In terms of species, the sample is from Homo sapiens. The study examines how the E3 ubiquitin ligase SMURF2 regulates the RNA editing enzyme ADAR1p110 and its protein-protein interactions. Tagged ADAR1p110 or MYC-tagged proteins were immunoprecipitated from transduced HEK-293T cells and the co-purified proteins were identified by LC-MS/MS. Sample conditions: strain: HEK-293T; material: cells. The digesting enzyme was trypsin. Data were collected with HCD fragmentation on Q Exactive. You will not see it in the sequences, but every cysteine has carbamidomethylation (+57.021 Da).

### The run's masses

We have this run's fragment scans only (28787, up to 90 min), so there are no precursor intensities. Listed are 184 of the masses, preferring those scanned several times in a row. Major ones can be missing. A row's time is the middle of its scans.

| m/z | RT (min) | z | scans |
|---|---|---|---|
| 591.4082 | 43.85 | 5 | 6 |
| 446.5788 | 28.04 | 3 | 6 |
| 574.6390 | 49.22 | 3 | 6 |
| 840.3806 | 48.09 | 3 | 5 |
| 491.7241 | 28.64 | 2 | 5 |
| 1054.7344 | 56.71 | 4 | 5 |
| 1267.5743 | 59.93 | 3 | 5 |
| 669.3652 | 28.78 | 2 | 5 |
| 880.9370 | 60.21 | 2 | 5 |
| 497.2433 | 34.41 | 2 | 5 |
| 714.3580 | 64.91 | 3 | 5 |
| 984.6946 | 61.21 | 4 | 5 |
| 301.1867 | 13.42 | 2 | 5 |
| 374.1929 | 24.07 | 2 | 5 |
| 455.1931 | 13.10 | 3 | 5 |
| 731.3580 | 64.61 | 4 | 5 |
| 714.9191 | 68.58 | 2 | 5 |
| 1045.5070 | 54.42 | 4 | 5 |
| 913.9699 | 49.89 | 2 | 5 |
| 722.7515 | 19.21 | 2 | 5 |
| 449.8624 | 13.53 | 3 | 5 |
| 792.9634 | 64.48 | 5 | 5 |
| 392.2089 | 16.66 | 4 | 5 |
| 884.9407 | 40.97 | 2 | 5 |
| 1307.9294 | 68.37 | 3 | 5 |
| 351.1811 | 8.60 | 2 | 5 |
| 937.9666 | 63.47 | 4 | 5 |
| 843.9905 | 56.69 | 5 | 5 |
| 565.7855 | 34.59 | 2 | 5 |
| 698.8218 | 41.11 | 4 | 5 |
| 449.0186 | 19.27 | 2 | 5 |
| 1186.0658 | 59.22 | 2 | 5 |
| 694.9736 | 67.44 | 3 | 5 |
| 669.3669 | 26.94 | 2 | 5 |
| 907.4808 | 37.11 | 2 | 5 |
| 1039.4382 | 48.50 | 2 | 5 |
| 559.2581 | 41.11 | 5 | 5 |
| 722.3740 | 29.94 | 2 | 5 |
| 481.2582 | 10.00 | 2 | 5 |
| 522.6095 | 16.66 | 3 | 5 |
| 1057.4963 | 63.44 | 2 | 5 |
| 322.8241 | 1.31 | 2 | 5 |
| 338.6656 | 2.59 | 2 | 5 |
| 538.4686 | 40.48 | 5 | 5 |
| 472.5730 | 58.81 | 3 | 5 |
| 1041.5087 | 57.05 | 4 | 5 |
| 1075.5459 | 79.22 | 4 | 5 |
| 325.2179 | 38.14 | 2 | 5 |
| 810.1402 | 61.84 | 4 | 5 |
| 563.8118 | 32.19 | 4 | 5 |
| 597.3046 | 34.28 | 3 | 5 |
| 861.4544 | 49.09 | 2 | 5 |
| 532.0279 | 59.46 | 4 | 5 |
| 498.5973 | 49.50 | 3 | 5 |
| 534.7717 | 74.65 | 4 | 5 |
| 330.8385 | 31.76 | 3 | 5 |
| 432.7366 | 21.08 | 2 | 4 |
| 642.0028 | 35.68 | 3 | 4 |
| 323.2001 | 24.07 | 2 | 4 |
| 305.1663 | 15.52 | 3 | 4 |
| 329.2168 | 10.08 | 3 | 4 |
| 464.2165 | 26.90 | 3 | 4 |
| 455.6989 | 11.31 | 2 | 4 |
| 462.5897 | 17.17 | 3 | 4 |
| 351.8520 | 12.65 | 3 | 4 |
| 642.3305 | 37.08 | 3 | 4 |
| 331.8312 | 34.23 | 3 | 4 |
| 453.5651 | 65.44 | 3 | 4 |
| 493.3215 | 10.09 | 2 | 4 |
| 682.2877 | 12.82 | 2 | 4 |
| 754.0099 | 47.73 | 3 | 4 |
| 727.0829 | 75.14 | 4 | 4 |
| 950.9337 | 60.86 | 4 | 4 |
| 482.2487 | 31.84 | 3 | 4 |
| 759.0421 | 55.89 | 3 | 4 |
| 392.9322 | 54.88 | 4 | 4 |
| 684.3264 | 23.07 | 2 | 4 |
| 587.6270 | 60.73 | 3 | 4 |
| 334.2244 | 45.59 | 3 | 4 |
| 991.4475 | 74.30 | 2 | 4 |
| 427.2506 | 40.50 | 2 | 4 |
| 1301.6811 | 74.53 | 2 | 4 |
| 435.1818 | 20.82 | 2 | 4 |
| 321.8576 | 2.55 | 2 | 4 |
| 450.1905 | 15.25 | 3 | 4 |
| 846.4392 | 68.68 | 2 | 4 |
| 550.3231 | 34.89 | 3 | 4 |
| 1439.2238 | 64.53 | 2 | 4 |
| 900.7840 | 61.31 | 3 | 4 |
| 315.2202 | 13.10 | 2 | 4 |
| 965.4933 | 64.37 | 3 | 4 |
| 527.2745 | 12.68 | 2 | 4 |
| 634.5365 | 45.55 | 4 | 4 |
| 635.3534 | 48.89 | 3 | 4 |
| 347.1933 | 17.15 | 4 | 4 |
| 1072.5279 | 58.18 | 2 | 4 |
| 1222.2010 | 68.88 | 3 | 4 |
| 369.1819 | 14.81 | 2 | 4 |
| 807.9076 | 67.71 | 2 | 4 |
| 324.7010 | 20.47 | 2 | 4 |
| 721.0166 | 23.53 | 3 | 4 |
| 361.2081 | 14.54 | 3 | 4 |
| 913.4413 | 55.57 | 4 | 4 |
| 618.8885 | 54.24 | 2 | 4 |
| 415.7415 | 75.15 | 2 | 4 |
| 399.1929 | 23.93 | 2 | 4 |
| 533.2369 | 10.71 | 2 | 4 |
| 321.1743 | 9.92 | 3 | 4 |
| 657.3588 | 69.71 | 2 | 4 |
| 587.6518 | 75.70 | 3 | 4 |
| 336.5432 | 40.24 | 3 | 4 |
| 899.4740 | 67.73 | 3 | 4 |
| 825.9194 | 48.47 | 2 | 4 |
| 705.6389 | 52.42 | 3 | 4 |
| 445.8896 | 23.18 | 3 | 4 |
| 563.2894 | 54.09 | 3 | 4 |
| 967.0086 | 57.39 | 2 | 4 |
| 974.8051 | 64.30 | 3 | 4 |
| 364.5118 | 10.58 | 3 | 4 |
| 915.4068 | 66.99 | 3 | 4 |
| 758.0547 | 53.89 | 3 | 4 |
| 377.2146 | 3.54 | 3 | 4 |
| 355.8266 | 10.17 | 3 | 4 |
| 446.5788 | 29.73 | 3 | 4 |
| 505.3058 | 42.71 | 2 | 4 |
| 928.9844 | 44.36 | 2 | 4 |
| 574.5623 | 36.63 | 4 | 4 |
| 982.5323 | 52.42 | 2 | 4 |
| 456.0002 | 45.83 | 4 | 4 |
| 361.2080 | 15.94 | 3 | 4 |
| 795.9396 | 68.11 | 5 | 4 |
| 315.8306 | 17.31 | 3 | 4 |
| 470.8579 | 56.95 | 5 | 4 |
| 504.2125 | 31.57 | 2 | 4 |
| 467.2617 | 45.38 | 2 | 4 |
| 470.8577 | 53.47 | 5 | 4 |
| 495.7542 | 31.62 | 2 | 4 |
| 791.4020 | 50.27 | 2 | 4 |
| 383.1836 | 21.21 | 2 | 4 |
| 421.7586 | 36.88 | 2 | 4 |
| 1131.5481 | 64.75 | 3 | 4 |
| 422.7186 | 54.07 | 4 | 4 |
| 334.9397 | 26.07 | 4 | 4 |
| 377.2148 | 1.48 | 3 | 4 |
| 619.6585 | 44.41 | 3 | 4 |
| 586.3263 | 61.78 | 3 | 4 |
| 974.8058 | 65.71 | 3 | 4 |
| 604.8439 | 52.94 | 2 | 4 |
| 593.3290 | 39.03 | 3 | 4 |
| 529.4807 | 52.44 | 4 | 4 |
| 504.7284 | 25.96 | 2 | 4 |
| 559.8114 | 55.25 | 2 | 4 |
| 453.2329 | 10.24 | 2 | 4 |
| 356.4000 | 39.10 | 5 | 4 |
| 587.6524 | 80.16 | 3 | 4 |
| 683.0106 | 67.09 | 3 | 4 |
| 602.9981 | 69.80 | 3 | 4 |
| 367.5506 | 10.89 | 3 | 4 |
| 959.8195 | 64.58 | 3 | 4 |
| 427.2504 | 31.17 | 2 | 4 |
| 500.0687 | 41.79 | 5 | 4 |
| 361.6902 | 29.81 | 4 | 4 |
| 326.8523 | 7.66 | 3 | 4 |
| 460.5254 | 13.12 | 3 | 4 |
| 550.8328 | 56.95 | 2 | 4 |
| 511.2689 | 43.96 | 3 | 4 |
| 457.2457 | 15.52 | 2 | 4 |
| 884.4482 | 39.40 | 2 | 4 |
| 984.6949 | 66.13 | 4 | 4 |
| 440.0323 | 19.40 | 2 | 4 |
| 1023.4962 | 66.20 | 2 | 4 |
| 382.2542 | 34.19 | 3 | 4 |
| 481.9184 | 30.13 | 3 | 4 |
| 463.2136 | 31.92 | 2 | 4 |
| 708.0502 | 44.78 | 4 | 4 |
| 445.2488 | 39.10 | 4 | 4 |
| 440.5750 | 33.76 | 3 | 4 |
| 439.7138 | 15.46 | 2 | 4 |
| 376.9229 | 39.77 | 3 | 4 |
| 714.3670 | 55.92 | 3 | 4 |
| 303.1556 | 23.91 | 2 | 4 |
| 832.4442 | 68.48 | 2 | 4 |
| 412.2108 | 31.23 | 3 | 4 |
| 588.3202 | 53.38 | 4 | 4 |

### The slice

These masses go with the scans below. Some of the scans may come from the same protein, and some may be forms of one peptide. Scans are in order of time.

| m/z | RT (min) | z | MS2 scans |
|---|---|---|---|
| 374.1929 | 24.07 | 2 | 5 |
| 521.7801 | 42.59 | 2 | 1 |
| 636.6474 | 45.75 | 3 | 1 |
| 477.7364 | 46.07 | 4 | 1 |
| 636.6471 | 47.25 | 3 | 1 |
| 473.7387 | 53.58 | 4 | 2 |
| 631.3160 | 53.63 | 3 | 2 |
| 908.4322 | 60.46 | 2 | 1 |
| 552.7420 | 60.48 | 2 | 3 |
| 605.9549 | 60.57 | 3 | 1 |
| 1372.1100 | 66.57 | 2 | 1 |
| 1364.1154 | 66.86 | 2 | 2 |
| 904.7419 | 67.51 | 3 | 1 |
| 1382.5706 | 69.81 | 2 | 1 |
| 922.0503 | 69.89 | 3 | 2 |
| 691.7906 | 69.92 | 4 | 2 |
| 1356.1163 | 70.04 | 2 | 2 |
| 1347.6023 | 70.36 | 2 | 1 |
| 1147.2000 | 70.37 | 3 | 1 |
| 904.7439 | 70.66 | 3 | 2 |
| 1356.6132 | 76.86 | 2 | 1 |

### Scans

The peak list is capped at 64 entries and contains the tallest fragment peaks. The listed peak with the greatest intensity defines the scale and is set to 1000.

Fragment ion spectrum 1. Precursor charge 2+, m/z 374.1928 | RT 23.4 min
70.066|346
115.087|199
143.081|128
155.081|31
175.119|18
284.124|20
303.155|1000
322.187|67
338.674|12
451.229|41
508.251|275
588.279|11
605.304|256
Sequences that fit:
1) AAPGEFR [high, 99%]
Fragment matches: 175.119 [y1]; 322.187 [y2]; 451.229 [y3]; 508.251 [y4]; 605.304 [y5]; 303.155 [y5++]; 338.674 [y6++]; 143.081 [b2]; 588.279 [y5-NH3]; 115.087 [a2]; 155.081 [PG internal]; 284.124 [PGE internal]; 70.066 [P immonium]

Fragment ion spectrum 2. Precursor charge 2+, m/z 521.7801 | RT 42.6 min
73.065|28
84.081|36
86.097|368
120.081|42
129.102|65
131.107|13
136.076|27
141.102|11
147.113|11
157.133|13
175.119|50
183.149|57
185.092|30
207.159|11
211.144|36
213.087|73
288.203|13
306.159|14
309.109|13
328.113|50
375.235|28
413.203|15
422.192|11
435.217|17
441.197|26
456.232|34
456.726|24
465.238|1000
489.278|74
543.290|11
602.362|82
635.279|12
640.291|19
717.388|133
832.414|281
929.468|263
Sequences that fit:
1) IPDDLNSIR [high, 99%]
Fragment matches: 175.119 [y1]; 288.203 [y2]; 375.235 [y3]; 489.278 [y4]; 602.362 [y5]; 717.388 [y6]; 832.414 [y7]; 929.468 [y8]; 465.238 [y8++]; 211.144 [b2]; 441.197 [b4]; 456.232 [y8-H2O++]; 456.726 [y8-NH3++]; 183.149 [a2]; 413.203 [a4]; 185.092 [PD-CO internal]; 213.087 [PD internal]; 328.113 [PDD internal]; 86.097 [L/I immonium]

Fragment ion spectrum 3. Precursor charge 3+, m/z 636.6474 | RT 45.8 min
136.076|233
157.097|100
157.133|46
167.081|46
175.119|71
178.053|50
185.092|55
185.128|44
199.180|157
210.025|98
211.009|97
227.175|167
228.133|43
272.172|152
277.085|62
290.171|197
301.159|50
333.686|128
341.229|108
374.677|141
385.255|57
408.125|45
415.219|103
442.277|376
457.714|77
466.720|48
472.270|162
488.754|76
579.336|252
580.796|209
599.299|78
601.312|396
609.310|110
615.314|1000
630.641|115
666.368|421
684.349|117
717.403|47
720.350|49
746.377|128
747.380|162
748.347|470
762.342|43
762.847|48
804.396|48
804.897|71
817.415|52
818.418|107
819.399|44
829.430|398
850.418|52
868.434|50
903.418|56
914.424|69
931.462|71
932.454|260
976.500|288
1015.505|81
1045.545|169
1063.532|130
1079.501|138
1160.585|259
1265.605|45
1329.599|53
Sequences that fit:
1) RAIMEM[+15.9949]PSFYSHGLPR [high, 99%]
Fragment matches: 175.119 [y1]; 272.172 [y2]; 385.255 [y3]; 442.277 [y4]; 579.336 [y5]; 290.171 [y5++]; 666.368 [y6]; 333.686 [y6++]; 829.430 [y7]; 415.219 [y7++]; 976.500 [y8]; 488.754 [y8++]; 1063.532 [y9]; 1160.585 [y10]; 580.796 [y10++]; 341.229 [b3]; 472.270 [b4]; 601.312 [b5]; 301.159 [b5++]; 748.347 [b6]; 374.677 [b6++]; 466.720 [b8++]; 1079.501 [b9]; 1329.599 [b11]; 762.342 [b13++]; 684.349 [b6-CH4SO]; 868.434 [b8-CH4SO]; 914.424 [b8-H2O]; 457.714 [b8-H2O++]; 1015.505 [b9-CH4SO]; 1265.605 [b11-CH4SO]; 720.350 [a6]; 615.314 [prec-CH4SO+++]; 630.641 [prec-H2O+++]; 157.097 [PS-CO internal]; 157.133 [AI-CO internal]; 167.081 [PS-H2O internal]; 185.092 [PS internal]; 185.128 [AI internal]; 277.085 [EM[+15.9949] internal]; 408.125 [MEM[+15.9949] internal]; 136.076 [Y immonium]; 762.847 [b13++ 13C]

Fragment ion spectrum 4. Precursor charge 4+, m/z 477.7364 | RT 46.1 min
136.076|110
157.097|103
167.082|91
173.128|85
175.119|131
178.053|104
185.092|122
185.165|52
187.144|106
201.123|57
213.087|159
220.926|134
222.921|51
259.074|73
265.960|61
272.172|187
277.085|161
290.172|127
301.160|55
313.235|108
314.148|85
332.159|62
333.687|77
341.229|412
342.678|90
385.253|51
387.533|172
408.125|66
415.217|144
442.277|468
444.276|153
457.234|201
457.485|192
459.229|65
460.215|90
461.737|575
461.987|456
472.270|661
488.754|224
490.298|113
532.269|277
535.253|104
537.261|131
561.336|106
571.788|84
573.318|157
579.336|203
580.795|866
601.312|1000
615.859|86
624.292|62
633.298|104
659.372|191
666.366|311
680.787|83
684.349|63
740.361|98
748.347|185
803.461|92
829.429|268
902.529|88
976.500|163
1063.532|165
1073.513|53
The same neutral mass as scan 3, in a different charge state and at about the same time. Recurring here: that scan's y6, y6++, y7, y7++, y8, y8++, y9 and y10++.
Sequences that fit:
1) RAIMEM[+15.9949]PSFYSHGLPR [high, 99%]
Fragment matches: 175.119 [y1]; 272.172 [y2]; 385.253 [y3]; 442.277 [y4]; 579.336 [y5]; 290.172 [y5++]; 666.366 [y6]; 333.687 [y6++]; 829.429 [y7]; 415.217 [y7++]; 976.500 [y8]; 488.754 [y8++]; 1063.532 [y9]; 532.269 [y9++]; 580.795 [y10++]; 387.533 [y10+++]; 341.229 [b3]; 472.270 [b4]; 601.312 [b5]; 301.160 [b5++]; 748.347 [b6]; 571.788 [y10-H2O++]; 684.349 [b6-CH4SO]; 313.235 [a3]; 444.276 [a4]; 573.318 [a5]; 461.737 [prec-CH4SO++++]; 157.097 [PS-CO internal]; 167.082 [PS-H2O internal]; 185.092 [PS internal]; 259.074 [EM[+15.9949]-H2O internal]; 277.085 [EM[+15.9949] internal]; 314.148 [PSF-H2O internal]; 332.159 [PSF internal]; 408.125 [MEM[+15.9949] internal]; 136.076 [Y immonium]; 461.987 [prec-CH4SO++++ 13C]

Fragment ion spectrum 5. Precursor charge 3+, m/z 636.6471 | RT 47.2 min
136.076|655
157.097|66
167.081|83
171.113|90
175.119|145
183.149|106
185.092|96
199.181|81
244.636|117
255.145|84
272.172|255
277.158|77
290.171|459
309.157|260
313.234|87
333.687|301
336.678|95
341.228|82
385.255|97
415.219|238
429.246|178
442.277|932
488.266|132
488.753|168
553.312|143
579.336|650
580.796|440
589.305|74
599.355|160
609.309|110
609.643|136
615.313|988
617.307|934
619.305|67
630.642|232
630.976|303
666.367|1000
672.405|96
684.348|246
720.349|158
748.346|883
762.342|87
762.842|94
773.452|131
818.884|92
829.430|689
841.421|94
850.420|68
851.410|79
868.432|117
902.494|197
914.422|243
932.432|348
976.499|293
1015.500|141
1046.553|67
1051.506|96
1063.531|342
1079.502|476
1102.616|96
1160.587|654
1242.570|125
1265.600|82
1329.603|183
The same precursor as scan 3. A modification may sit on another residue here, which would move the fragments between the two sites. Shared peaks include that scan's y6++, y7, y7++, y8, y8++, y9, y10 and y10++.
Sequences that fit:
1) RAIM[+15.9949]EMPSFYSHGLPR [high, 99%]
Fragment matches: 175.119 [y1]; 272.172 [y2]; 385.255 [y3]; 442.277 [y4]; 579.336 [y5]; 290.171 [y5++]; 666.367 [y6]; 333.687 [y6++]; 829.430 [y7]; 415.219 [y7++]; 976.499 [y8]; 488.753 [y8++]; 1063.531 [y9]; 1160.587 [y10]; 580.796 [y10++]; 341.228 [b3]; 488.266 [b4]; 244.636 [b4++]; 617.307 [b5]; 309.157 [b5++]; 748.346 [b6]; 932.432 [b8]; 1079.502 [b9]; 1242.570 [b10]; 1329.603 [b11]; 762.342 [b13++]; 818.884 [b14++]; 255.145 [y2-NH3]; 553.312 [b5-CH4SO]; 684.348 [b6-CH4SO]; 868.432 [b8-CH4SO]; 914.422 [b8-H2O]; 1015.500 [b9-CH4SO]; 1265.600 [b11-CH4SO]; 313.234 [a3]; 720.349 [a6]; 1051.506 [a9]; 615.313 [prec-CH4SO+++]; 630.642 [prec-H2O+++]; 630.976 [prec-NH3+++]; 157.097 [PS-CO internal]; 167.081 [PS-H2O internal]; 171.113 [GL internal]; 185.092 [PS internal]; 136.076 [Y immonium]; 762.842 [b13++ 13C]

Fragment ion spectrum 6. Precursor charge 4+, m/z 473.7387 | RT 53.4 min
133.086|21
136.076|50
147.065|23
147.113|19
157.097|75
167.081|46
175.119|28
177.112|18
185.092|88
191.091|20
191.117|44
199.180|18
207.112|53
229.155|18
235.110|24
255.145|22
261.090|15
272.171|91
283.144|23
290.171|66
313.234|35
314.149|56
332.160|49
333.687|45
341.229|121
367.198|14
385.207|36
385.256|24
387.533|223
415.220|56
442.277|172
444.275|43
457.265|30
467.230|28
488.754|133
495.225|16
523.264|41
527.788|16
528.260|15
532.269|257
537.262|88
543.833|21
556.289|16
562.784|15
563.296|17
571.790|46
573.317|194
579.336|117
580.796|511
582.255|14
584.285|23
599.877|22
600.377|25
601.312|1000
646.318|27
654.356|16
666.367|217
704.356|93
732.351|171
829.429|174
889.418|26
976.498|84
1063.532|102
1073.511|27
Relative to scan 4, the neutral mass is about 15.99 Da lighter. The peaks in common include that scan's y7, y7++, y8, y8++, y9, y9++, y10++ and y10+++. Moved by the same mass: scan 4's b6 to 732.351.
Sequences that fit:
1) RAIMEMPSFYSHGLPR [high, 99%]
Fragment matches: 175.119 [y1]; 272.171 [y2]; 385.256 [y3]; 442.277 [y4]; 579.336 [y5]; 290.171 [y5++]; 666.367 [y6]; 333.687 [y6++]; 829.429 [y7]; 415.220 [y7++]; 976.498 [y8]; 488.754 [y8++]; 1063.532 [y9]; 532.269 [y9++]; 580.796 [y10++]; 387.533 [y10+++]; 646.318 [y11++]; 341.229 [b3]; 601.312 [b5]; 732.351 [b6]; 255.145 [y2-NH3]; 523.264 [y9-H2O++]; 571.790 [y10-H2O++]; 584.285 [b5-NH3]; 313.234 [a3]; 573.317 [a5]; 704.356 [a6]; 157.097 [PS-CO internal]; 167.081 [PS-H2O internal]; 185.092 [PS internal]; 261.090 [ME internal]; 314.149 [PSF-H2O internal]; 332.160 [PSF internal]; 495.225 [PSFY internal]; 582.255 [PSFYS internal]; 136.076 [Y immonium]

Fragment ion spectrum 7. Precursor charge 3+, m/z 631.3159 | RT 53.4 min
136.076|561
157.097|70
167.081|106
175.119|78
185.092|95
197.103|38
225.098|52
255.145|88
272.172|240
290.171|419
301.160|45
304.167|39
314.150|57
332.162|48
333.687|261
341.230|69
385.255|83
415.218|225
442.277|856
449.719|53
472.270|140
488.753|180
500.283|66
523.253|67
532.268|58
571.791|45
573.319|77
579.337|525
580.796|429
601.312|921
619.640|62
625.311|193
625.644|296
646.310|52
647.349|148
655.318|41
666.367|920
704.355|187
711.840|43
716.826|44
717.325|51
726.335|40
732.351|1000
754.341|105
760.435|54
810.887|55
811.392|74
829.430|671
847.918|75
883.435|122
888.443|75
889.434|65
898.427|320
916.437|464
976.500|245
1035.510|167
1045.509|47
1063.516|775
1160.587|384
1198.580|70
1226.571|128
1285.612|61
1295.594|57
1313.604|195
Same neutral mass as scan 6, in a different charge state and at about the same time. Recurring here: scan 6's y6++, y7, y7++, y8, y8++, y9++, y10++ and y11++.
Sequences that fit:
1) RAIMEMPSFYSHGLPR [high, 99%]
Fragment matches: 175.119 [y1]; 272.172 [y2]; 385.255 [y3]; 442.277 [y4]; 579.337 [y5]; 290.171 [y5++]; 666.367 [y6]; 333.687 [y6++]; 829.430 [y7]; 415.218 [y7++]; 976.500 [y8]; 488.753 [y8++]; 532.268 [y9++]; 1160.587 [y10]; 580.796 [y10++]; 646.310 [y11++]; 341.230 [b3]; 472.270 [b4]; 601.312 [b5]; 301.160 [b5++]; 732.351 [b6]; 916.437 [b8]; 1226.571 [b10]; 1313.604 [b11]; 754.341 [b13++]; 810.887 [b14++]; 255.145 [y2-NH3]; 571.791 [y10-H2O++]; 811.392 [b7-H2O]; 898.427 [b8-H2O]; 449.719 [b8-H2O++]; 523.253 [b9-H2O++]; 1295.594 [b11-H2O]; 716.826 [b12-H2O++]; 717.325 [b12-NH3++]; 573.319 [a5]; 704.355 [a6]; 888.443 [a8]; 1198.580 [a10]; 1285.612 [a11]; 625.311 [prec-H2O+++]; 625.644 [prec-NH3+++]; 157.097 [PS-CO internal]; 167.081 [PS-H2O internal]; 185.092 [PS internal]; 197.103 [SH-CO internal]; 225.098 [SH internal]; 314.150 [PSF-H2O internal]; 332.162 [PSF internal]; 136.076 [Y immonium]

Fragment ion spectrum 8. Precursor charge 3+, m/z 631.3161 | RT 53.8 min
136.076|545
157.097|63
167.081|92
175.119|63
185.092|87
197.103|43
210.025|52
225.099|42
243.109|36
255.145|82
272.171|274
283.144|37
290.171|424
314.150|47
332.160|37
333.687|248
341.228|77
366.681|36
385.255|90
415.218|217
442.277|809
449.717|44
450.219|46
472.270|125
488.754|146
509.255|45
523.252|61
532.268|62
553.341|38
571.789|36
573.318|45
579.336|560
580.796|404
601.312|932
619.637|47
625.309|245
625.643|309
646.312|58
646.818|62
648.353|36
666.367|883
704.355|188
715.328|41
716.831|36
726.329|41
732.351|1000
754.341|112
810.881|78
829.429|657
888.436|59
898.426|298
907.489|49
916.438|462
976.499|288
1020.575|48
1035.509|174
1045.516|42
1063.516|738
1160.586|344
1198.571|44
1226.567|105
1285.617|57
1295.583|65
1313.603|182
The same precursor as scan 7 and at about the same time. The peaks in common include scan 7's y7, y7++, y8, y8++, y9++, y10, y10++ and y11++.
Sequences that fit:
1) RAIMEMPSFYSHGLPR [high, 99%]
Fragment matches: 175.119 [y1]; 272.171 [y2]; 385.255 [y3]; 442.277 [y4]; 579.336 [y5]; 290.171 [y5++]; 666.367 [y6]; 333.687 [y6++]; 829.429 [y7]; 415.218 [y7++]; 976.499 [y8]; 488.754 [y8++]; 532.268 [y9++]; 1160.586 [y10]; 580.796 [y10++]; 646.312 [y11++]; 341.228 [b3]; 472.270 [b4]; 601.312 [b5]; 732.351 [b6]; 366.681 [b6++]; 916.438 [b8]; 1226.567 [b10]; 1313.603 [b11]; 754.341 [b13++]; 810.881 [b14++]; 255.145 [y2-NH3]; 648.353 [y6-H2O]; 571.789 [y10-H2O++]; 715.328 [b6-NH3]; 898.426 [b8-H2O]; 449.717 [b8-H2O++]; 523.252 [b9-H2O++]; 1295.583 [b11-H2O]; 716.831 [b12-H2O++]; 573.318 [a5]; 704.355 [a6]; 888.436 [a8]; 1198.571 [a10]; 625.309 [prec-H2O+++]; 625.643 [prec-NH3+++]; 157.097 [PS-CO internal]; 167.081 [PS-H2O internal]; 185.092 [PS internal]; 197.103 [SH-CO internal]; 225.099 [SH internal]; 314.150 [PSF-H2O internal]; 332.160 [PSF internal]; 136.076 [Y immonium]; 450.219 [b8-H2O++ 13C]; 646.818 [y11++ 13C]

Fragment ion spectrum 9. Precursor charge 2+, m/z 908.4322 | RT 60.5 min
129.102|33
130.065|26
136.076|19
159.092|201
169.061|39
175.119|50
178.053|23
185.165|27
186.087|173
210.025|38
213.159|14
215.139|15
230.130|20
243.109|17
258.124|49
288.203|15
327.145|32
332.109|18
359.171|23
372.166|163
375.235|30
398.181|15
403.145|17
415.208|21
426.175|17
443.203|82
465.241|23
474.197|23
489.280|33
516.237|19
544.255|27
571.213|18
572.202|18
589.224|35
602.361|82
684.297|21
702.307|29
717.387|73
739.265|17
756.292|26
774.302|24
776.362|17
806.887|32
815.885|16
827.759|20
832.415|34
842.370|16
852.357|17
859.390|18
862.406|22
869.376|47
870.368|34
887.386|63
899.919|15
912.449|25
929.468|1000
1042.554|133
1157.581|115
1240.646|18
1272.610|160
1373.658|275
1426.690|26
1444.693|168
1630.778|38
Compared with scan 2, this peptide measures about 773.30 Da heavier. The peaks in common include scan 2's y2, y3, y4, y5, y6, y7, y8 and y8++.
Sequences that fit:
1) GQWATDDIPDDLNSIR [high, 99%]
Fragment matches: 175.119 [y1]; 288.203 [y2]; 375.235 [y3]; 489.280 [y4]; 602.361 [y5]; 717.387 [y6]; 832.415 [y7]; 929.468 [y8]; 465.241 [y8++]; 1042.554 [y9]; 1157.581 [y10]; 1272.610 [y11]; 1373.658 [y12]; 1444.693 [y13]; 1630.778 [y14]; 815.885 [y14++]; 186.087 [b2]; 372.166 [b3]; 443.203 [b4]; 544.255 [b5]; 774.302 [b7]; 887.386 [b8]; 912.449 [y8-NH3]; 1426.690 [y13-H2O]; 806.887 [y14-H2O++]; 169.061 [b2-NH3]; 426.175 [b4-NH3]; 756.292 [b7-H2O]; 869.376 [b8-H2O]; 870.368 [b8-NH3]; 415.208 [a4]; 859.390 [a8]; 899.919 [prec-NH3++]; 230.130 [WA-CO internal]; 258.124 [WA internal]; 332.109 [TDD internal]; 359.171 [WAT internal]; 403.145 [ATDD internal]; 474.197 [WATD internal]; 159.092 [W immonium]

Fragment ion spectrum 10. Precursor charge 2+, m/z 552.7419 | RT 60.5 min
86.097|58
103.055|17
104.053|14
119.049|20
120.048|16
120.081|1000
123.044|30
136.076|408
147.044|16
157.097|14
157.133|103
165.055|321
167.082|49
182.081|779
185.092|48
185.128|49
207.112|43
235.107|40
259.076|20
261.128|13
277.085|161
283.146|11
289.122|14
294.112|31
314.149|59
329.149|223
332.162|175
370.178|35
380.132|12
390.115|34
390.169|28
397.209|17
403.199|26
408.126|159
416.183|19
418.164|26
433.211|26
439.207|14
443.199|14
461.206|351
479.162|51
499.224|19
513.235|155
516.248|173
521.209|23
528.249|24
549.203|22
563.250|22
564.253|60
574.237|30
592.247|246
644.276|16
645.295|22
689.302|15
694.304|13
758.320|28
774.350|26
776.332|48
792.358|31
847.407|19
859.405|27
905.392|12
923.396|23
Sequences that fit:
1) AIM[+15.9949]EMPSFY [high, 99%]
Fragment matches: 182.081 [y1]; 329.149 [y2]; 416.183 [y3]; 513.235 [y4]; 644.276 [y5]; 185.128 [b2]; 332.162 [b3]; 461.206 [b4]; 592.247 [b5]; 689.302 [b6]; 776.332 [b7]; 923.396 [b8]; 314.149 [b3-H2O]; 397.209 [b4-CH4SO]; 443.199 [b4-H2O]; 528.249 [b5-CH4SO]; 574.237 [b5-H2O]; 758.320 [b7-H2O]; 859.405 [b8-CH4SO]; 905.392 [b8-H2O]; 157.133 [a2]; 433.211 [a4]; 564.253 [a5]; 157.097 [PS-CO internal]; 167.082 [PS-H2O internal]; 185.092 [PS internal]; 207.112 [SF-CO internal]; 235.107 [SF internal]; 259.076 [M[+15.9949]E-H2O internal]; 261.128 [IM[+15.9949] internal]; 277.085 [M[+15.9949]E internal]; 390.115 [M[+15.9949]EM-H2O internal]; 390.169 [IM[+15.9949]E internal]; 408.126 [M[+15.9949]EM internal]; 521.209 [IM[+15.9949]EM internal]; 86.097 [L/I immonium]; 104.053 [M immonium]; 120.081 [F immonium]; 136.076 [Y immonium]

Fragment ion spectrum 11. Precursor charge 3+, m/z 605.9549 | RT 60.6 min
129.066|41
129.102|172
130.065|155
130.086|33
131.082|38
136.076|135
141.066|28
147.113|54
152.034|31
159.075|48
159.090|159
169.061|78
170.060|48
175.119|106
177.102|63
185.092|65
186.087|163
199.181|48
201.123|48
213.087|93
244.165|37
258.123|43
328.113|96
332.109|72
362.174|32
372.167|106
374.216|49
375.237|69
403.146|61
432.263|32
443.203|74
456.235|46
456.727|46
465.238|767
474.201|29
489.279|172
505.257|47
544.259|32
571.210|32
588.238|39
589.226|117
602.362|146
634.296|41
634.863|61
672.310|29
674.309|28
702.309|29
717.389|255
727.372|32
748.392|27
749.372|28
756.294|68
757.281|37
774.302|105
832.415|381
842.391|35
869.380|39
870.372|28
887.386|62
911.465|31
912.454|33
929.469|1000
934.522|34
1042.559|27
Same neutral mass as scan 9, in a different charge state and at about the same time. Shared peaks include scan 9's y3, y4, y5, y6, y7, y8, y8++ and y9.
Sequences that fit:
1) GQWATDDIPDDLNSIR [high, 99%]
Fragment matches: 175.119 [y1]; 375.237 [y3]; 489.279 [y4]; 602.362 [y5]; 717.389 [y6]; 832.415 [y7]; 929.469 [y8]; 465.238 [y8++]; 1042.559 [y9]; 544.259 [y14+++]; 186.087 [b2]; 372.167 [b3]; 443.203 [b4]; 774.302 [b7]; 887.386 [b8]; 911.465 [y8-H2O]; 456.235 [y8-H2O++]; 456.727 [y8-NH3++]; 169.061 [b2-NH3]; 756.294 [b7-H2O]; 757.281 [b7-NH3]; 869.380 [b8-H2O]; 185.092 [PD-CO internal]; 201.123 [SI internal]; 213.087 [PD internal]; 258.123 [WA internal]; 328.113 [PDD internal]; 332.109 [TDD internal]; 403.146 [ATDD internal]; 474.201 [WATD internal]; 159.090 [W immonium]

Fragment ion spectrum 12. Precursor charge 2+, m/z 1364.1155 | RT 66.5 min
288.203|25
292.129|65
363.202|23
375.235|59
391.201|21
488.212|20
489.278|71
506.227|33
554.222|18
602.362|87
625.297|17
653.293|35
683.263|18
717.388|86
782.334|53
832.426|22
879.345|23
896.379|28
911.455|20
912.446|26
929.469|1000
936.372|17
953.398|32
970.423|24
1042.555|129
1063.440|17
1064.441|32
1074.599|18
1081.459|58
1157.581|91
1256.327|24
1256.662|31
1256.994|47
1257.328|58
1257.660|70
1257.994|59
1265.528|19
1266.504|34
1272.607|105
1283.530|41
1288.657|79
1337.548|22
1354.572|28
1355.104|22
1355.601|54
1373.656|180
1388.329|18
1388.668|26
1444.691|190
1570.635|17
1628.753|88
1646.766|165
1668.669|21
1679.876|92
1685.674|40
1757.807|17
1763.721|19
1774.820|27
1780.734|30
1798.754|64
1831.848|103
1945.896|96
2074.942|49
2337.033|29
Relative to scan 9, this peptide measures about 911.37 Da heavier. Shared peaks include scan 9's y5, y6, y8, y9, y10, y11, y12 and y13. Moved by the same mass: scan 9's b3 to 1283.530 (b11 here), b4 to 1354.572 (b12 here), b7 to 1685.674 (b15 here), b8 to 1798.754 (b16 here).
Sequences that fit:
1) AGYVDFENGQW[+15.9949]ATDDIPDDLNSIR [fairly high, 90%]
Fragment matches: 288.203 [y2]; 375.235 [y3]; 489.278 [y4]; 602.362 [y5]; 717.388 [y6]; 929.469 [y8]; 1042.555 [y9]; 1157.581 [y10]; 1272.607 [y11]; 1373.656 [y12]; 1444.691 [y13]; 1646.766 [y14]; 1774.820 [y15]; 1831.848 [y16]; 1945.896 [y17]; 2074.942 [y18]; 2337.033 [y20]; 292.129 [b3]; 391.201 [b4]; 506.227 [b5]; 653.293 [b6]; 782.334 [b7]; 896.379 [b8]; 953.398 [b9]; 1081.459 [b10]; 1283.530 [b11]; 1354.572 [b12]; 1570.635 [b14]; 1685.674 [b15]; 1798.754 [b16]; 911.455 [y8-H2O]; 912.446 [y8-NH3]; 1628.753 [y14-H2O]; 1757.807 [y15-NH3]; 488.212 [b5-H2O]; 879.345 [b8-NH3]; 936.372 [b9-NH3]; 1063.440 [b10-H2O]; 1064.441 [b10-NH3]; 1265.528 [b11-H2O]; 1266.504 [b11-NH3]; 1337.548 [b12-NH3]; 1780.734 [b16-H2O]; 363.202 [a4]; 625.297 [a6]; 1355.104 [prec-H2O++]; 1355.601 [prec-NH3++]

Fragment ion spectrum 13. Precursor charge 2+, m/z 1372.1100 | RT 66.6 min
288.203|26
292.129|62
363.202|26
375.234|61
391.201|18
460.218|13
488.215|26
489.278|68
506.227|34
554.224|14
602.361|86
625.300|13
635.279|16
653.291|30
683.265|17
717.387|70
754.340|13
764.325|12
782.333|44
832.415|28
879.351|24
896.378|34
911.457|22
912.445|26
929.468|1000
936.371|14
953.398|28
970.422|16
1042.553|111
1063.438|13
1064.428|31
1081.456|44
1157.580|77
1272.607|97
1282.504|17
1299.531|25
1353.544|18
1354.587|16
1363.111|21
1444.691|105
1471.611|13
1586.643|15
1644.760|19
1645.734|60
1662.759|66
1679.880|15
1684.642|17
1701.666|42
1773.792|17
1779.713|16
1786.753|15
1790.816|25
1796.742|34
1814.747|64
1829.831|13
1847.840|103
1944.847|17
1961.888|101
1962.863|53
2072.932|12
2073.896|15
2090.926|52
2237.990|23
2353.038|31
Relative to scan 12, this peptide measures about 15.99 Da heavier. Recurring here: scan 12's y4, y5, y6, y8, y9, y10, y11 and y13. Moved by the same mass: that scan's b11 to 1299.531, b14 to 1586.643, b15 to 1701.666, b16 to 1814.747, y14 to 1662.759.
Sequences that fit:
1) AGYVDFENGQW[+31.9898]ATDDIPDDLNSIR [fairly high, 90%]
Fragment matches: 288.203 [y2]; 375.234 [y3]; 489.278 [y4]; 602.361 [y5]; 717.387 [y6]; 832.415 [y7]; 929.468 [y8]; 1042.553 [y9]; 1157.580 [y10]; 1272.607 [y11]; 1444.691 [y13]; 1662.759 [y14]; 1790.816 [y15]; 1847.840 [y16]; 1961.888 [y17]; 2090.926 [y18]; 2237.990 [y19]; 2353.038 [y20]; 292.129 [b3]; 391.201 [b4]; 506.227 [b5]; 653.291 [b6]; 782.333 [b7]; 896.378 [b8]; 953.398 [b9]; 1081.456 [b10]; 1299.531 [b11]; 1471.611 [b13]; 1586.643 [b14]; 1701.666 [b15]; 1814.747 [b16]; 911.457 [y8-H2O]; 912.445 [y8-NH3]; 1644.760 [y14-H2O]; 1645.734 [y14-NH3]; 1773.792 [y15-NH3]; 1829.831 [y16-H2O]; 1944.847 [y17-NH3]; 2072.932 [y18-H2O]; 2073.896 [y18-NH3]; 488.215 [b5-H2O]; 635.279 [b6-H2O]; 764.325 [b7-H2O]; 879.351 [b8-NH3]; 936.371 [b9-NH3]; 1063.438 [b10-H2O]; 1064.428 [b10-NH3]; 1282.504 [b11-NH3]; 1353.544 [b12-NH3]; 1684.642 [b15-NH3]; 1796.742 [b16-H2O]; 363.202 [a4]; 625.300 [a6]; 754.340 [a7]; 1786.753 [a16]; 1363.111 [prec-H2O++]

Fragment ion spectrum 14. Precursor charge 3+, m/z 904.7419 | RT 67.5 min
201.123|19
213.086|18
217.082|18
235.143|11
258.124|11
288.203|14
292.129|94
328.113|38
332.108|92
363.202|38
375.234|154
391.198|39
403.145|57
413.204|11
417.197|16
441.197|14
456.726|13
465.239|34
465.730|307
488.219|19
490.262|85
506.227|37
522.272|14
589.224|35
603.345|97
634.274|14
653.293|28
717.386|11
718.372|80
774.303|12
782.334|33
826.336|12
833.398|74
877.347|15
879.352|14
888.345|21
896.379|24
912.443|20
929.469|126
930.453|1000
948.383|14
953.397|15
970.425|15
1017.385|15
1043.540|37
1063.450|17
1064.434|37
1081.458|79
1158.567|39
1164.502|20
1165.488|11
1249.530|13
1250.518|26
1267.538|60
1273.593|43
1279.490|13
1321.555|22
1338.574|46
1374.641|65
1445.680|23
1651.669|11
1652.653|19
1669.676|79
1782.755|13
Compared with scan 12, the neutral mass is about 15.01 Da lighter. Recurring here: that scan's b5, b6, b7, b8, b9, b10, y2 and y3.
Sequences that fit:
1) AGYVDFENGQWATDDIPDDLN[+0.9840]SIR [high, 99%]
Fragment matches: 288.203 [y2]; 375.234 [y3]; 490.262 [y4]; 603.345 [y5]; 718.372 [y6]; 833.398 [y7]; 930.453 [y8]; 465.730 [y8++]; 1043.540 [y9]; 522.272 [y9++]; 1158.567 [y10]; 1273.593 [y11]; 1374.641 [y12]; 1445.680 [y13]; 292.129 [b3]; 391.198 [b4]; 506.227 [b5]; 653.293 [b6]; 782.334 [b7]; 896.379 [b8]; 953.397 [b9]; 1081.458 [b10]; 1267.538 [b11]; 1338.574 [b12]; 1669.676 [b15]; 1782.755 [b16]; 912.443 [y8-H2O]; 456.726 [y8-H2O++]; 488.219 [b5-H2O]; 879.352 [b8-NH3]; 1063.450 [b10-H2O]; 1064.434 [b10-NH3]; 1249.530 [b11-H2O]; 1250.518 [b11-NH3]; 1321.555 [b12-NH3]; 1651.669 [b15-H2O]; 1652.653 [b15-NH3]; 363.202 [a4]; 201.123 [SI internal]; 213.086 [PD internal]; 217.082 [TD internal]; 258.124 [WA internal]; 328.113 [PDD internal]; 332.108 [TDD internal]; 403.145 [ATDD internal]; 441.197 [DDIP internal]

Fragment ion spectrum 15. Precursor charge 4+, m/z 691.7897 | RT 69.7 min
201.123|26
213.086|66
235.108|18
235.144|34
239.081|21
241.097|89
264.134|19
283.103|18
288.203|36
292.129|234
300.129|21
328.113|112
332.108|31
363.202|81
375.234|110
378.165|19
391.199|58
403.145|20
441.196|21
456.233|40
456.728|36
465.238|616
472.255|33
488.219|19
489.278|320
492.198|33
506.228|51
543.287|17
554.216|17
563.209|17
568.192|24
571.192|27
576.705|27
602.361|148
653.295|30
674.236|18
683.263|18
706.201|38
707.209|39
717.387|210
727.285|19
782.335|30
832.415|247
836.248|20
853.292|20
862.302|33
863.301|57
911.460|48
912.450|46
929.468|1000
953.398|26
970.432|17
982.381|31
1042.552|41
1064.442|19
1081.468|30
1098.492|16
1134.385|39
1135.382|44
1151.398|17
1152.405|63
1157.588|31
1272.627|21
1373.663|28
Sequences that fit: not identified

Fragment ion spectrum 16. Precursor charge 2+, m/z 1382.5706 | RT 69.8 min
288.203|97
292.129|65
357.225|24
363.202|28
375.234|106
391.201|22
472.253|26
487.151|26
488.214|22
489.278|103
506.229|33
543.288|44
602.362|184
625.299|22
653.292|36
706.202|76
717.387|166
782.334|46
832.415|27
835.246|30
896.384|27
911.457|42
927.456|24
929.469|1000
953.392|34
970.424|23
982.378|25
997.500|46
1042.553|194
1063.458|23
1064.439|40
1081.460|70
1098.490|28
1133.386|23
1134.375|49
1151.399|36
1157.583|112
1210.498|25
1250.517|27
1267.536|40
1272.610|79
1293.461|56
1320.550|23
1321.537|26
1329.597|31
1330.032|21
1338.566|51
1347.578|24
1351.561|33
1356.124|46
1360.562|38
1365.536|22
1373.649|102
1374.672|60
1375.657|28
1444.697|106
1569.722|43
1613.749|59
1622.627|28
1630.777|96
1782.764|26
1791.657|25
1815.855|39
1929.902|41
Against scan 13, the neutral mass is about 20.92 Da heavier. Recurring here: scan 13's y5, y6, y7, y8, y9, y10, y11 and y13.
Sequences that fit:
1) AGYVDFENGQWATDDIPDDLNSIR, carrying an iron(III) ion in place of three protons (+52.911 Da) at an undetermined site [fairly high, 90%]
Fragment matches: 288.203 [y2]; 375.234 [y3]; 489.278 [y4]; 602.362 [y5]; 717.387 [y6]; 832.415 [y7]; 929.469 [y8]; 1042.553 [y9]; 1157.583 [y10]; 1272.610 [y11]; 1373.649 [y12]; 1444.697 [y13]; 1630.777 [y14]; 1815.855 [y16]; 1929.902 [y17]; 292.129 [b3]; 391.201 [b4]; 706.202 [b6]; 835.246 [b7]; 1134.375 [b10]; 357.225 [y3-H2O]; 472.253 [y4-NH3]; 911.457 [y8-H2O]; 1613.749 [y14-NH3]; 363.202 [a4]

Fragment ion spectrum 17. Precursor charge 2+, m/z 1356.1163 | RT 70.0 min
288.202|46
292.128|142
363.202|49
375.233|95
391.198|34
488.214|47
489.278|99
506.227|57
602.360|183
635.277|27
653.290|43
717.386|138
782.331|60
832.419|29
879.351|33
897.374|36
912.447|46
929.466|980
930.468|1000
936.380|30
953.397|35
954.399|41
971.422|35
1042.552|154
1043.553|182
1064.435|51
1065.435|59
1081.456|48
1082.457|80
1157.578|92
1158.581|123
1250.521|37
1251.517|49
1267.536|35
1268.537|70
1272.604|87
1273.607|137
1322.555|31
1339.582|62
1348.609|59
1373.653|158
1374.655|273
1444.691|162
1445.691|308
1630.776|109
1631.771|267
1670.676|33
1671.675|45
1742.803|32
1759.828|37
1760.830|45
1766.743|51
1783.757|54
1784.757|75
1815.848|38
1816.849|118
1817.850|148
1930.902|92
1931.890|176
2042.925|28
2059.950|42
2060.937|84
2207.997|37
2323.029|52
Relative to scan 14, the neutral mass is about 0.99 Da lighter. The peaks in common include that scan's b5, b6, b7, b9, b10, b11, y2 and y3. Shifted by that mass: scan 14's y4 to 489.278, y5 to 602.360, y6 to 717.386, y7 to 832.419, y8 to 929.466.
Sequences that fit:
1) AGYVDFENGQWATDDIPDDLNSIR [high, 99%]
Fragment matches: 288.202 [y2]; 375.233 [y3]; 489.278 [y4]; 602.360 [y5]; 717.386 [y6]; 832.419 [y7]; 929.466 [y8]; 1042.552 [y9]; 1157.578 [y10]; 1272.604 [y11]; 1373.653 [y12]; 1444.691 [y13]; 1630.776 [y14]; 1815.848 [y16]; 292.128 [b3]; 391.198 [b4]; 506.227 [b5]; 653.290 [b6]; 782.331 [b7]; 953.397 [b9]; 1081.456 [b10]; 1267.536 [b11]; 912.447 [y8-NH3]; 488.214 [b5-H2O]; 635.277 [b6-H2O]; 879.351 [b8-NH3]; 936.380 [b9-NH3]; 1064.435 [b10-NH3]; 1250.521 [b11-NH3]; 363.202 [a4]; 930.468 [y8 13C]; 954.399 [b9 13C]; 1043.553 [y9 13C]; 1065.435 [b10-NH3 13C]; 1158.581 [y10 13C]; 1251.517 [b11-NH3 13C]

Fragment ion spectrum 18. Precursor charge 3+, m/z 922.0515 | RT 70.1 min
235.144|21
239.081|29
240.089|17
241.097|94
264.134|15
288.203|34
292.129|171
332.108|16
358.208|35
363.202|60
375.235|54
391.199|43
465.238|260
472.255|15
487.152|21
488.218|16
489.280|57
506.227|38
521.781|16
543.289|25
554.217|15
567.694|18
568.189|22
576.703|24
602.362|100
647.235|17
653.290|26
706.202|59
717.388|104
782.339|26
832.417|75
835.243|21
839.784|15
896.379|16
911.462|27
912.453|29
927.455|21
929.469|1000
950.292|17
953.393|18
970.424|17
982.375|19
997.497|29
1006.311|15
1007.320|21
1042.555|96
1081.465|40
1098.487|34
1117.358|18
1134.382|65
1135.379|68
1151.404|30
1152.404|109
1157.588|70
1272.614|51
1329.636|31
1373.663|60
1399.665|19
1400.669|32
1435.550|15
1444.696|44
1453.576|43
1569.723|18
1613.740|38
Same neutral mass as scan 16, at another charge and at about the same time. A modification may sit on another residue here, which would move the fragments between the two sites. Recurring here: that scan's y6, y7, y8, y9, y10, y11, y12 and y13.
Sequences that fit:
1) AGYVDFENGQWATDDIPDDLNSIR with an iron(III) ion in place of three protons (+52.911 Da) (unlocalised) [fairly high, 90%]
Fragment matches: 288.203 [y2]; 375.235 [y3]; 489.280 [y4]; 602.362 [y5]; 717.388 [y6]; 832.417 [y7]; 929.469 [y8]; 465.238 [y8++]; 1042.555 [y9]; 521.781 [y9++]; 1157.588 [y10]; 1272.614 [y11]; 1373.663 [y12]; 1444.696 [y13]; 292.129 [b3]; 391.199 [b4]; 506.227 [b5]; 653.290 [b6]; 835.243 [b7]; 1006.311 [b9]; 1134.382 [b10]; 358.208 [y3-NH3]; 472.255 [y4-NH3]; 911.462 [y8-H2O]; 912.453 [y8-NH3]; 1613.740 [y14-NH3]; 488.218 [b5-H2O]; 1117.358 [b10-NH3]; 264.134 [a3]; 363.202 [a4]; 332.108 [TDD internal]; 1135.379 [b10 13C]

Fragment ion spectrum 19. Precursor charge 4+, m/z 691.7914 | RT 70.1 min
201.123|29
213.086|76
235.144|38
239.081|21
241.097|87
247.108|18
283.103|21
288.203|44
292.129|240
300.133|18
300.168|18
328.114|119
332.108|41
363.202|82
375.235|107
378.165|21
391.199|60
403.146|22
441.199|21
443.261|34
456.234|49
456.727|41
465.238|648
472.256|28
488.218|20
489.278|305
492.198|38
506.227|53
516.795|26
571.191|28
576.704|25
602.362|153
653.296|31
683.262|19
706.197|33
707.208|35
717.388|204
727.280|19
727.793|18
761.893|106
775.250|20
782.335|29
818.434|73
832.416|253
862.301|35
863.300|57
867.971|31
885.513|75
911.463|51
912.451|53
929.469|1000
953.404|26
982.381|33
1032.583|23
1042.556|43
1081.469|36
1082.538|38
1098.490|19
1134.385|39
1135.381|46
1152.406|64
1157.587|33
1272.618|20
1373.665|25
The same neutral mass and time as scan 18, whose y6, y7, y8, y8++, y9, y10, y11 and y12 are here too. So this is probably the same peptide, though this scan can't settle it alone.
Sequences that fit: no reliable match

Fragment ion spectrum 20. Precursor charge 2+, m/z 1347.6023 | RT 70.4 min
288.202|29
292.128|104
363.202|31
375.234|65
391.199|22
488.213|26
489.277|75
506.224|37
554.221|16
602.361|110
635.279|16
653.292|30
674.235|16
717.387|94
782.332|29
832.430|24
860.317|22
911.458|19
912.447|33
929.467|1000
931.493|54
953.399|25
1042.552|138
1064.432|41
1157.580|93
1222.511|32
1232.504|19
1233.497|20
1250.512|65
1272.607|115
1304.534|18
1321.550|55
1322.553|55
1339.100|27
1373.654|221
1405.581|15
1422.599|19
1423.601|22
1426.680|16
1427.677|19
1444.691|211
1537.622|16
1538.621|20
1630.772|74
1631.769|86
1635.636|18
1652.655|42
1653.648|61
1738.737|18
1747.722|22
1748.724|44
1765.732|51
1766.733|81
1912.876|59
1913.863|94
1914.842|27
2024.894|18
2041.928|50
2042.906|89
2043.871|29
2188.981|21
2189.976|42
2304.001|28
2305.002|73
Compared with scan 17, this peptide measures about 17.03 Da lighter. The peaks in common include scan 17's y6, y8, y9, y10, y11, y12, y13 and y14. Shifted by that mass: scan 17's b10 to 1064.432, b11 to 1250.512.
Sequences that fit:
1) AGYVDFENGQ[-17.0265]WATDDIPDDLNSIR [medium, 75%]
2) AGYVDFEN[-17.0265]GQWATDDIPDDLNSIR [very low, 15%]
Same sequence; the site is what is uncertain.
Fragment matches (first sequence): 288.202 [y2]; 375.234 [y3]; 489.277 [y4]; 602.361 [y5]; 717.387 [y6]; 929.467 [y8]; 1042.552 [y9]; 1157.580 [y10]; 1272.607 [y11]; 1373.654 [y12]; 1444.691 [y13]; 1630.772 [y14]; 1912.876 [y17]; 2188.981 [y19]; 2304.001 [y20]; 292.128 [b3]; 391.199 [b4]; 506.224 [b5]; 653.292 [b6]; 782.332 [b7]; 953.399 [b9]; 1064.432 [b10]; 1250.512 [b11]; 1321.550 [b12]; 1422.599 [b13]; 1537.622 [b14]; 1652.655 [b15]; 1765.732 [b16]; 911.458 [y8-H2O]; 912.447 [y8-NH3]; 1426.680 [y13-H2O]; 2024.894 [y18-NH3]; 488.213 [b5-H2O]; 635.279 [b6-H2O]; 1232.504 [b11-H2O]; 1405.581 [b13-NH3]; 1635.636 [b15-NH3]; 1747.722 [b16-H2O]; 363.202 [a4]; 1222.511 [a11]; 1339.100 [prec-NH3++]; 1233.497 [b11-H2O 13C]; 1322.553 [b12 13C]; 1423.601 [b13 13C]; 1427.677 [y13-H2O 13C]; 1538.621 [b14 13C]; 1631.769 [y14 13C]; 1653.648 [b15 13C]; 1748.724 [b16-H2O 13C]; 1766.733 [b16 13C]; 2189.976 [y19 13C]; 2305.002 [y20 13C]

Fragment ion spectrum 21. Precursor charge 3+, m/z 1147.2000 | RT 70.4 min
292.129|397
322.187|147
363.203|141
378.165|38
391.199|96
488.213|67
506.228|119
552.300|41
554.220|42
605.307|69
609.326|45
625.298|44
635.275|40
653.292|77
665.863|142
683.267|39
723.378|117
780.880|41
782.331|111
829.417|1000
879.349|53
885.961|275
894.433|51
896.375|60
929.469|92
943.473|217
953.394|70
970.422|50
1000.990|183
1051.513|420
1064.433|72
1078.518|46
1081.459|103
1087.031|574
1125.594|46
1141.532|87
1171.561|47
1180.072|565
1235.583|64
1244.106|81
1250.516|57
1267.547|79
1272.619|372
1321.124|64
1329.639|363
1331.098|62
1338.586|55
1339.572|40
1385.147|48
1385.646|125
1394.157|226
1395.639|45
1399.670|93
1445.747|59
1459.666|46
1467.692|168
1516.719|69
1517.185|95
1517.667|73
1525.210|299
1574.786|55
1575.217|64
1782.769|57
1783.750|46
Compared with scan 17, this peptide measures about 728.36 Da heavier. Recurring here: that scan's b3, b4, b5, b6, b7, b9, b10 and b11. Moved by the same mass: scan 17's y6 to 1445.747 (y13 here).
Sequences that fit:
1) AGYVDFENGQWATDDIPDDLNSIRAAPGEFR [high, 99%]
Fragment matches: 322.187 [y2]; 605.307 [y5]; 552.300 [y10++]; 609.326 [y11++]; 665.863 [y12++]; 1445.747 [y13]; 723.378 [y13++]; 780.880 [y14++]; 829.417 [y15++]; 885.961 [y16++]; 943.473 [y17++]; 1000.990 [y18++]; 1051.513 [y19++]; 1087.031 [y20++]; 1180.072 [y21++]; 1244.106 [y22++]; 1272.619 [y23++]; 1329.639 [y24++]; 1394.157 [y25++]; 1467.692 [y26++]; 1525.210 [y27++]; 292.129 [b3]; 391.199 [b4]; 506.228 [b5]; 653.292 [b6]; 782.331 [b7]; 896.375 [b8]; 953.394 [b9]; 1081.459 [b10]; 1267.547 [b11]; 1338.586 [b12]; 1782.769 [b16]; 1078.518 [y20-NH3++]; 1171.561 [y21-NH3++]; 1235.583 [y22-NH3++]; 1321.124 [y24-NH3++]; 1385.147 [y25-H2O++]; 1385.646 [y25-NH3++]; 488.213 [b5-H2O]; 635.275 [b6-H2O]; 879.349 [b8-NH3]; 1064.433 [b10-NH3]; 1250.516 [b11-NH3]; 363.203 [a4]; 625.298 [a6]; 1141.532 [prec-NH3+++]; 378.165 [YVD internal]

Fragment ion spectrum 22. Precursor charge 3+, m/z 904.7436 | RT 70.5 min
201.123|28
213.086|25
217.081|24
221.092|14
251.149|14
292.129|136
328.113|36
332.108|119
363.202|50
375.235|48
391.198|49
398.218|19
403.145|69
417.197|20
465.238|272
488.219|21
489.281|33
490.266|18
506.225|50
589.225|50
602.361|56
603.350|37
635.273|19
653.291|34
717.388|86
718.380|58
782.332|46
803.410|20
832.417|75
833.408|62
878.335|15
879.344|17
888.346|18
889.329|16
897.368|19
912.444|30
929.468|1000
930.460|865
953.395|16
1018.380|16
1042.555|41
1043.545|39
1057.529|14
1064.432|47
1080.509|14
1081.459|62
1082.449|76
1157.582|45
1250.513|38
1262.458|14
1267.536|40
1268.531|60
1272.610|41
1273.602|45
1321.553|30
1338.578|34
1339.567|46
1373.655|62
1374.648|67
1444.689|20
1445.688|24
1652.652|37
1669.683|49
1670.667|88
Same precursor as scan 14, but 3 min later. A modification may sit on another residue here, which would move the fragments between the two sites. Recurring here: that scan's b3, b4, b5, b6, b7 and y3.
Sequences that fit:
1) AGYVDFEN[+0.9840]GQWATDDIPDDLNSIR [fairly high, 85%]
2) AGYVDFENGQWATDDIPDDLNSIR selected as M+1 [very low, 10%]
Fragment matches (first sequence): 375.235 [y3]; 489.281 [y4]; 602.361 [y5]; 717.388 [y6]; 832.417 [y7]; 929.468 [y8]; 465.238 [y8++]; 1042.555 [y9]; 1157.582 [y10]; 1272.610 [y11]; 1373.655 [y12]; 1444.689 [y13]; 292.129 [b3]; 391.198 [b4]; 506.225 [b5]; 653.291 [b6]; 782.332 [b7]; 897.368 [b8]; 1082.449 [b10]; 1268.531 [b11]; 1339.567 [b12]; 1670.667 [b15]; 912.444 [y8-NH3]; 488.219 [b5-H2O]; 635.273 [b6-H2O]; 879.344 [b8-H2O]; 1064.432 [b10-H2O]; 1250.513 [b11-H2O]; 1321.553 [b12-H2O]; 1652.652 [b15-H2O]; 363.202 [a4]; 201.123 [SI internal]; 213.086 [PD internal]; 217.081 [TD internal]; 221.092 [GY internal]; 328.113 [PDD internal]; 332.108 [TDD internal]; 403.145 [ATDD internal]; 1374.648 [y12 13C]; 1445.688 [y13 13C]

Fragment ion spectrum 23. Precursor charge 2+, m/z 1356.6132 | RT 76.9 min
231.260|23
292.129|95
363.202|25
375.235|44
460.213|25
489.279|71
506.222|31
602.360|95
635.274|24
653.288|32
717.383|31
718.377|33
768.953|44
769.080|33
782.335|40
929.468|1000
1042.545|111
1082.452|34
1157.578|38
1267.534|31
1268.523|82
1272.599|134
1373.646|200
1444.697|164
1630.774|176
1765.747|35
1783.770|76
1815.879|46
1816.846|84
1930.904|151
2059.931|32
Same neutral mass as scan 22, in a different charge state, but 6 min later. Shared peaks include that scan's y5, y6, y8, y9, y10, y11, y12 and y13.
Sequences that fit:
1) AGYVDFEN[+0.9840]GQWATDDIPDDLNSIR [medium, 75%]
2) AGYVDFENGQ[+0.9840]WATDDIPDDLNSIR [very low, 20%]
Same sequence; the site is what is uncertain.
Fragment matches (first sequence): 375.235 [y3]; 489.279 [y4]; 602.360 [y5]; 717.383 [y6]; 929.468 [y8]; 1042.545 [y9]; 1157.578 [y10]; 1272.599 [y11]; 1373.646 [y12]; 1444.697 [y13]; 1630.774 [y14]; 1815.879 [y16]; 1930.904 [y17]; 2059.931 [y18]; 292.129 [b3]; 506.222 [b5]; 653.288 [b6]; 782.335 [b7]; 1082.452 [b10]; 1268.523 [b11]; 1783.770 [b16]; 635.274 [b6-H2O]; 1765.747 [b16-H2O]

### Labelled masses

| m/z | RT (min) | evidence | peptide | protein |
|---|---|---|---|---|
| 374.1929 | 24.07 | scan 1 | AAPGEFR | ADAR |
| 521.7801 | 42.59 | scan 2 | IPDDLNSIR | ADAR |
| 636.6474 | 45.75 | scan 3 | RAIMEM[+15.9949]PSFYSHGLPR | ADAR |
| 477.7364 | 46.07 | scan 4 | RAIMEM[+15.9949]PSFYSHGLPR | ADAR |
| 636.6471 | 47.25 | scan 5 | RAIM[+15.9949]EMPSFYSHGLPR | ADAR |
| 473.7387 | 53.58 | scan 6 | RAIMEMPSFYSHGLPR | ADAR |
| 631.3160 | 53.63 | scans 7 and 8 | RAIMEMPSFYSHGLPR | ADAR |
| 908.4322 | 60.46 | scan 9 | GQWATDDIPDDLNSIR | ADAR |
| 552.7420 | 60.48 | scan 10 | AIM[+15.9949]EMPSFY | ADAR |
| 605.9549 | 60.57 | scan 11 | GQWATDDIPDDLNSIR | ADAR |
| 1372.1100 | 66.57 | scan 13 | AGYVDFENGQW[+31.9898]ATDDIPDDLNSIR | ADAR |
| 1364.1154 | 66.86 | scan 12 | AGYVDFENGQW[+15.9949]ATDDIPDDLNSIR | ADAR |
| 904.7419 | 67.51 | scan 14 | AGYVDFENGQWATDDIPDDLN[+0.9840]SIR | ADAR |
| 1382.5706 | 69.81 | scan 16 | AGYVDFENGQWATDDIPDDLNSIR and an iron(III) ion in place of three protons (+52.911 Da), position not fixed by the fragments | ADAR |
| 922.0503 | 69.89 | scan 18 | AGYVDFENGQWATDDIPDDLNSIR, carrying an iron(III) ion in place of three protons (+52.911 Da) at an undetermined site | ADAR |
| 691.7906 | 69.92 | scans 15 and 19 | unknown | - |
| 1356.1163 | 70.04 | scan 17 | AGYVDFENGQWATDDIPDDLNSIR | ADAR |
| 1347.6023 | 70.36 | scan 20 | AGYVDFENGQ[-17.0265]WATDDIPDDLNSIR (site uncertain) | ADAR |
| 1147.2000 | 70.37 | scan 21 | AGYVDFENGQWATDDIPDDLNSIRAAPGEFR | ADAR |
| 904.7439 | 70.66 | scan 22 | AGYVDFEN[+0.9840]GQWATDDIPDDLNSIR (modification uncertain) | ADAR |
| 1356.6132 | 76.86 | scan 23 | AGYVDFEN[+0.9840]GQWATDDIPDDLNSIR (site uncertain) | ADAR |

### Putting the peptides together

- Scans 1, 2, 3, 4, 5, 6, 7, 8, 9, 10, 11, 12, 13, 14, 16, 17, 18, 20, 21, 22 and 23: 7 peptides of Double-stranded RNA-specific adenosine deaminase (ADAR, P55265). These scans cover residues 444-489 of its 1226 residues.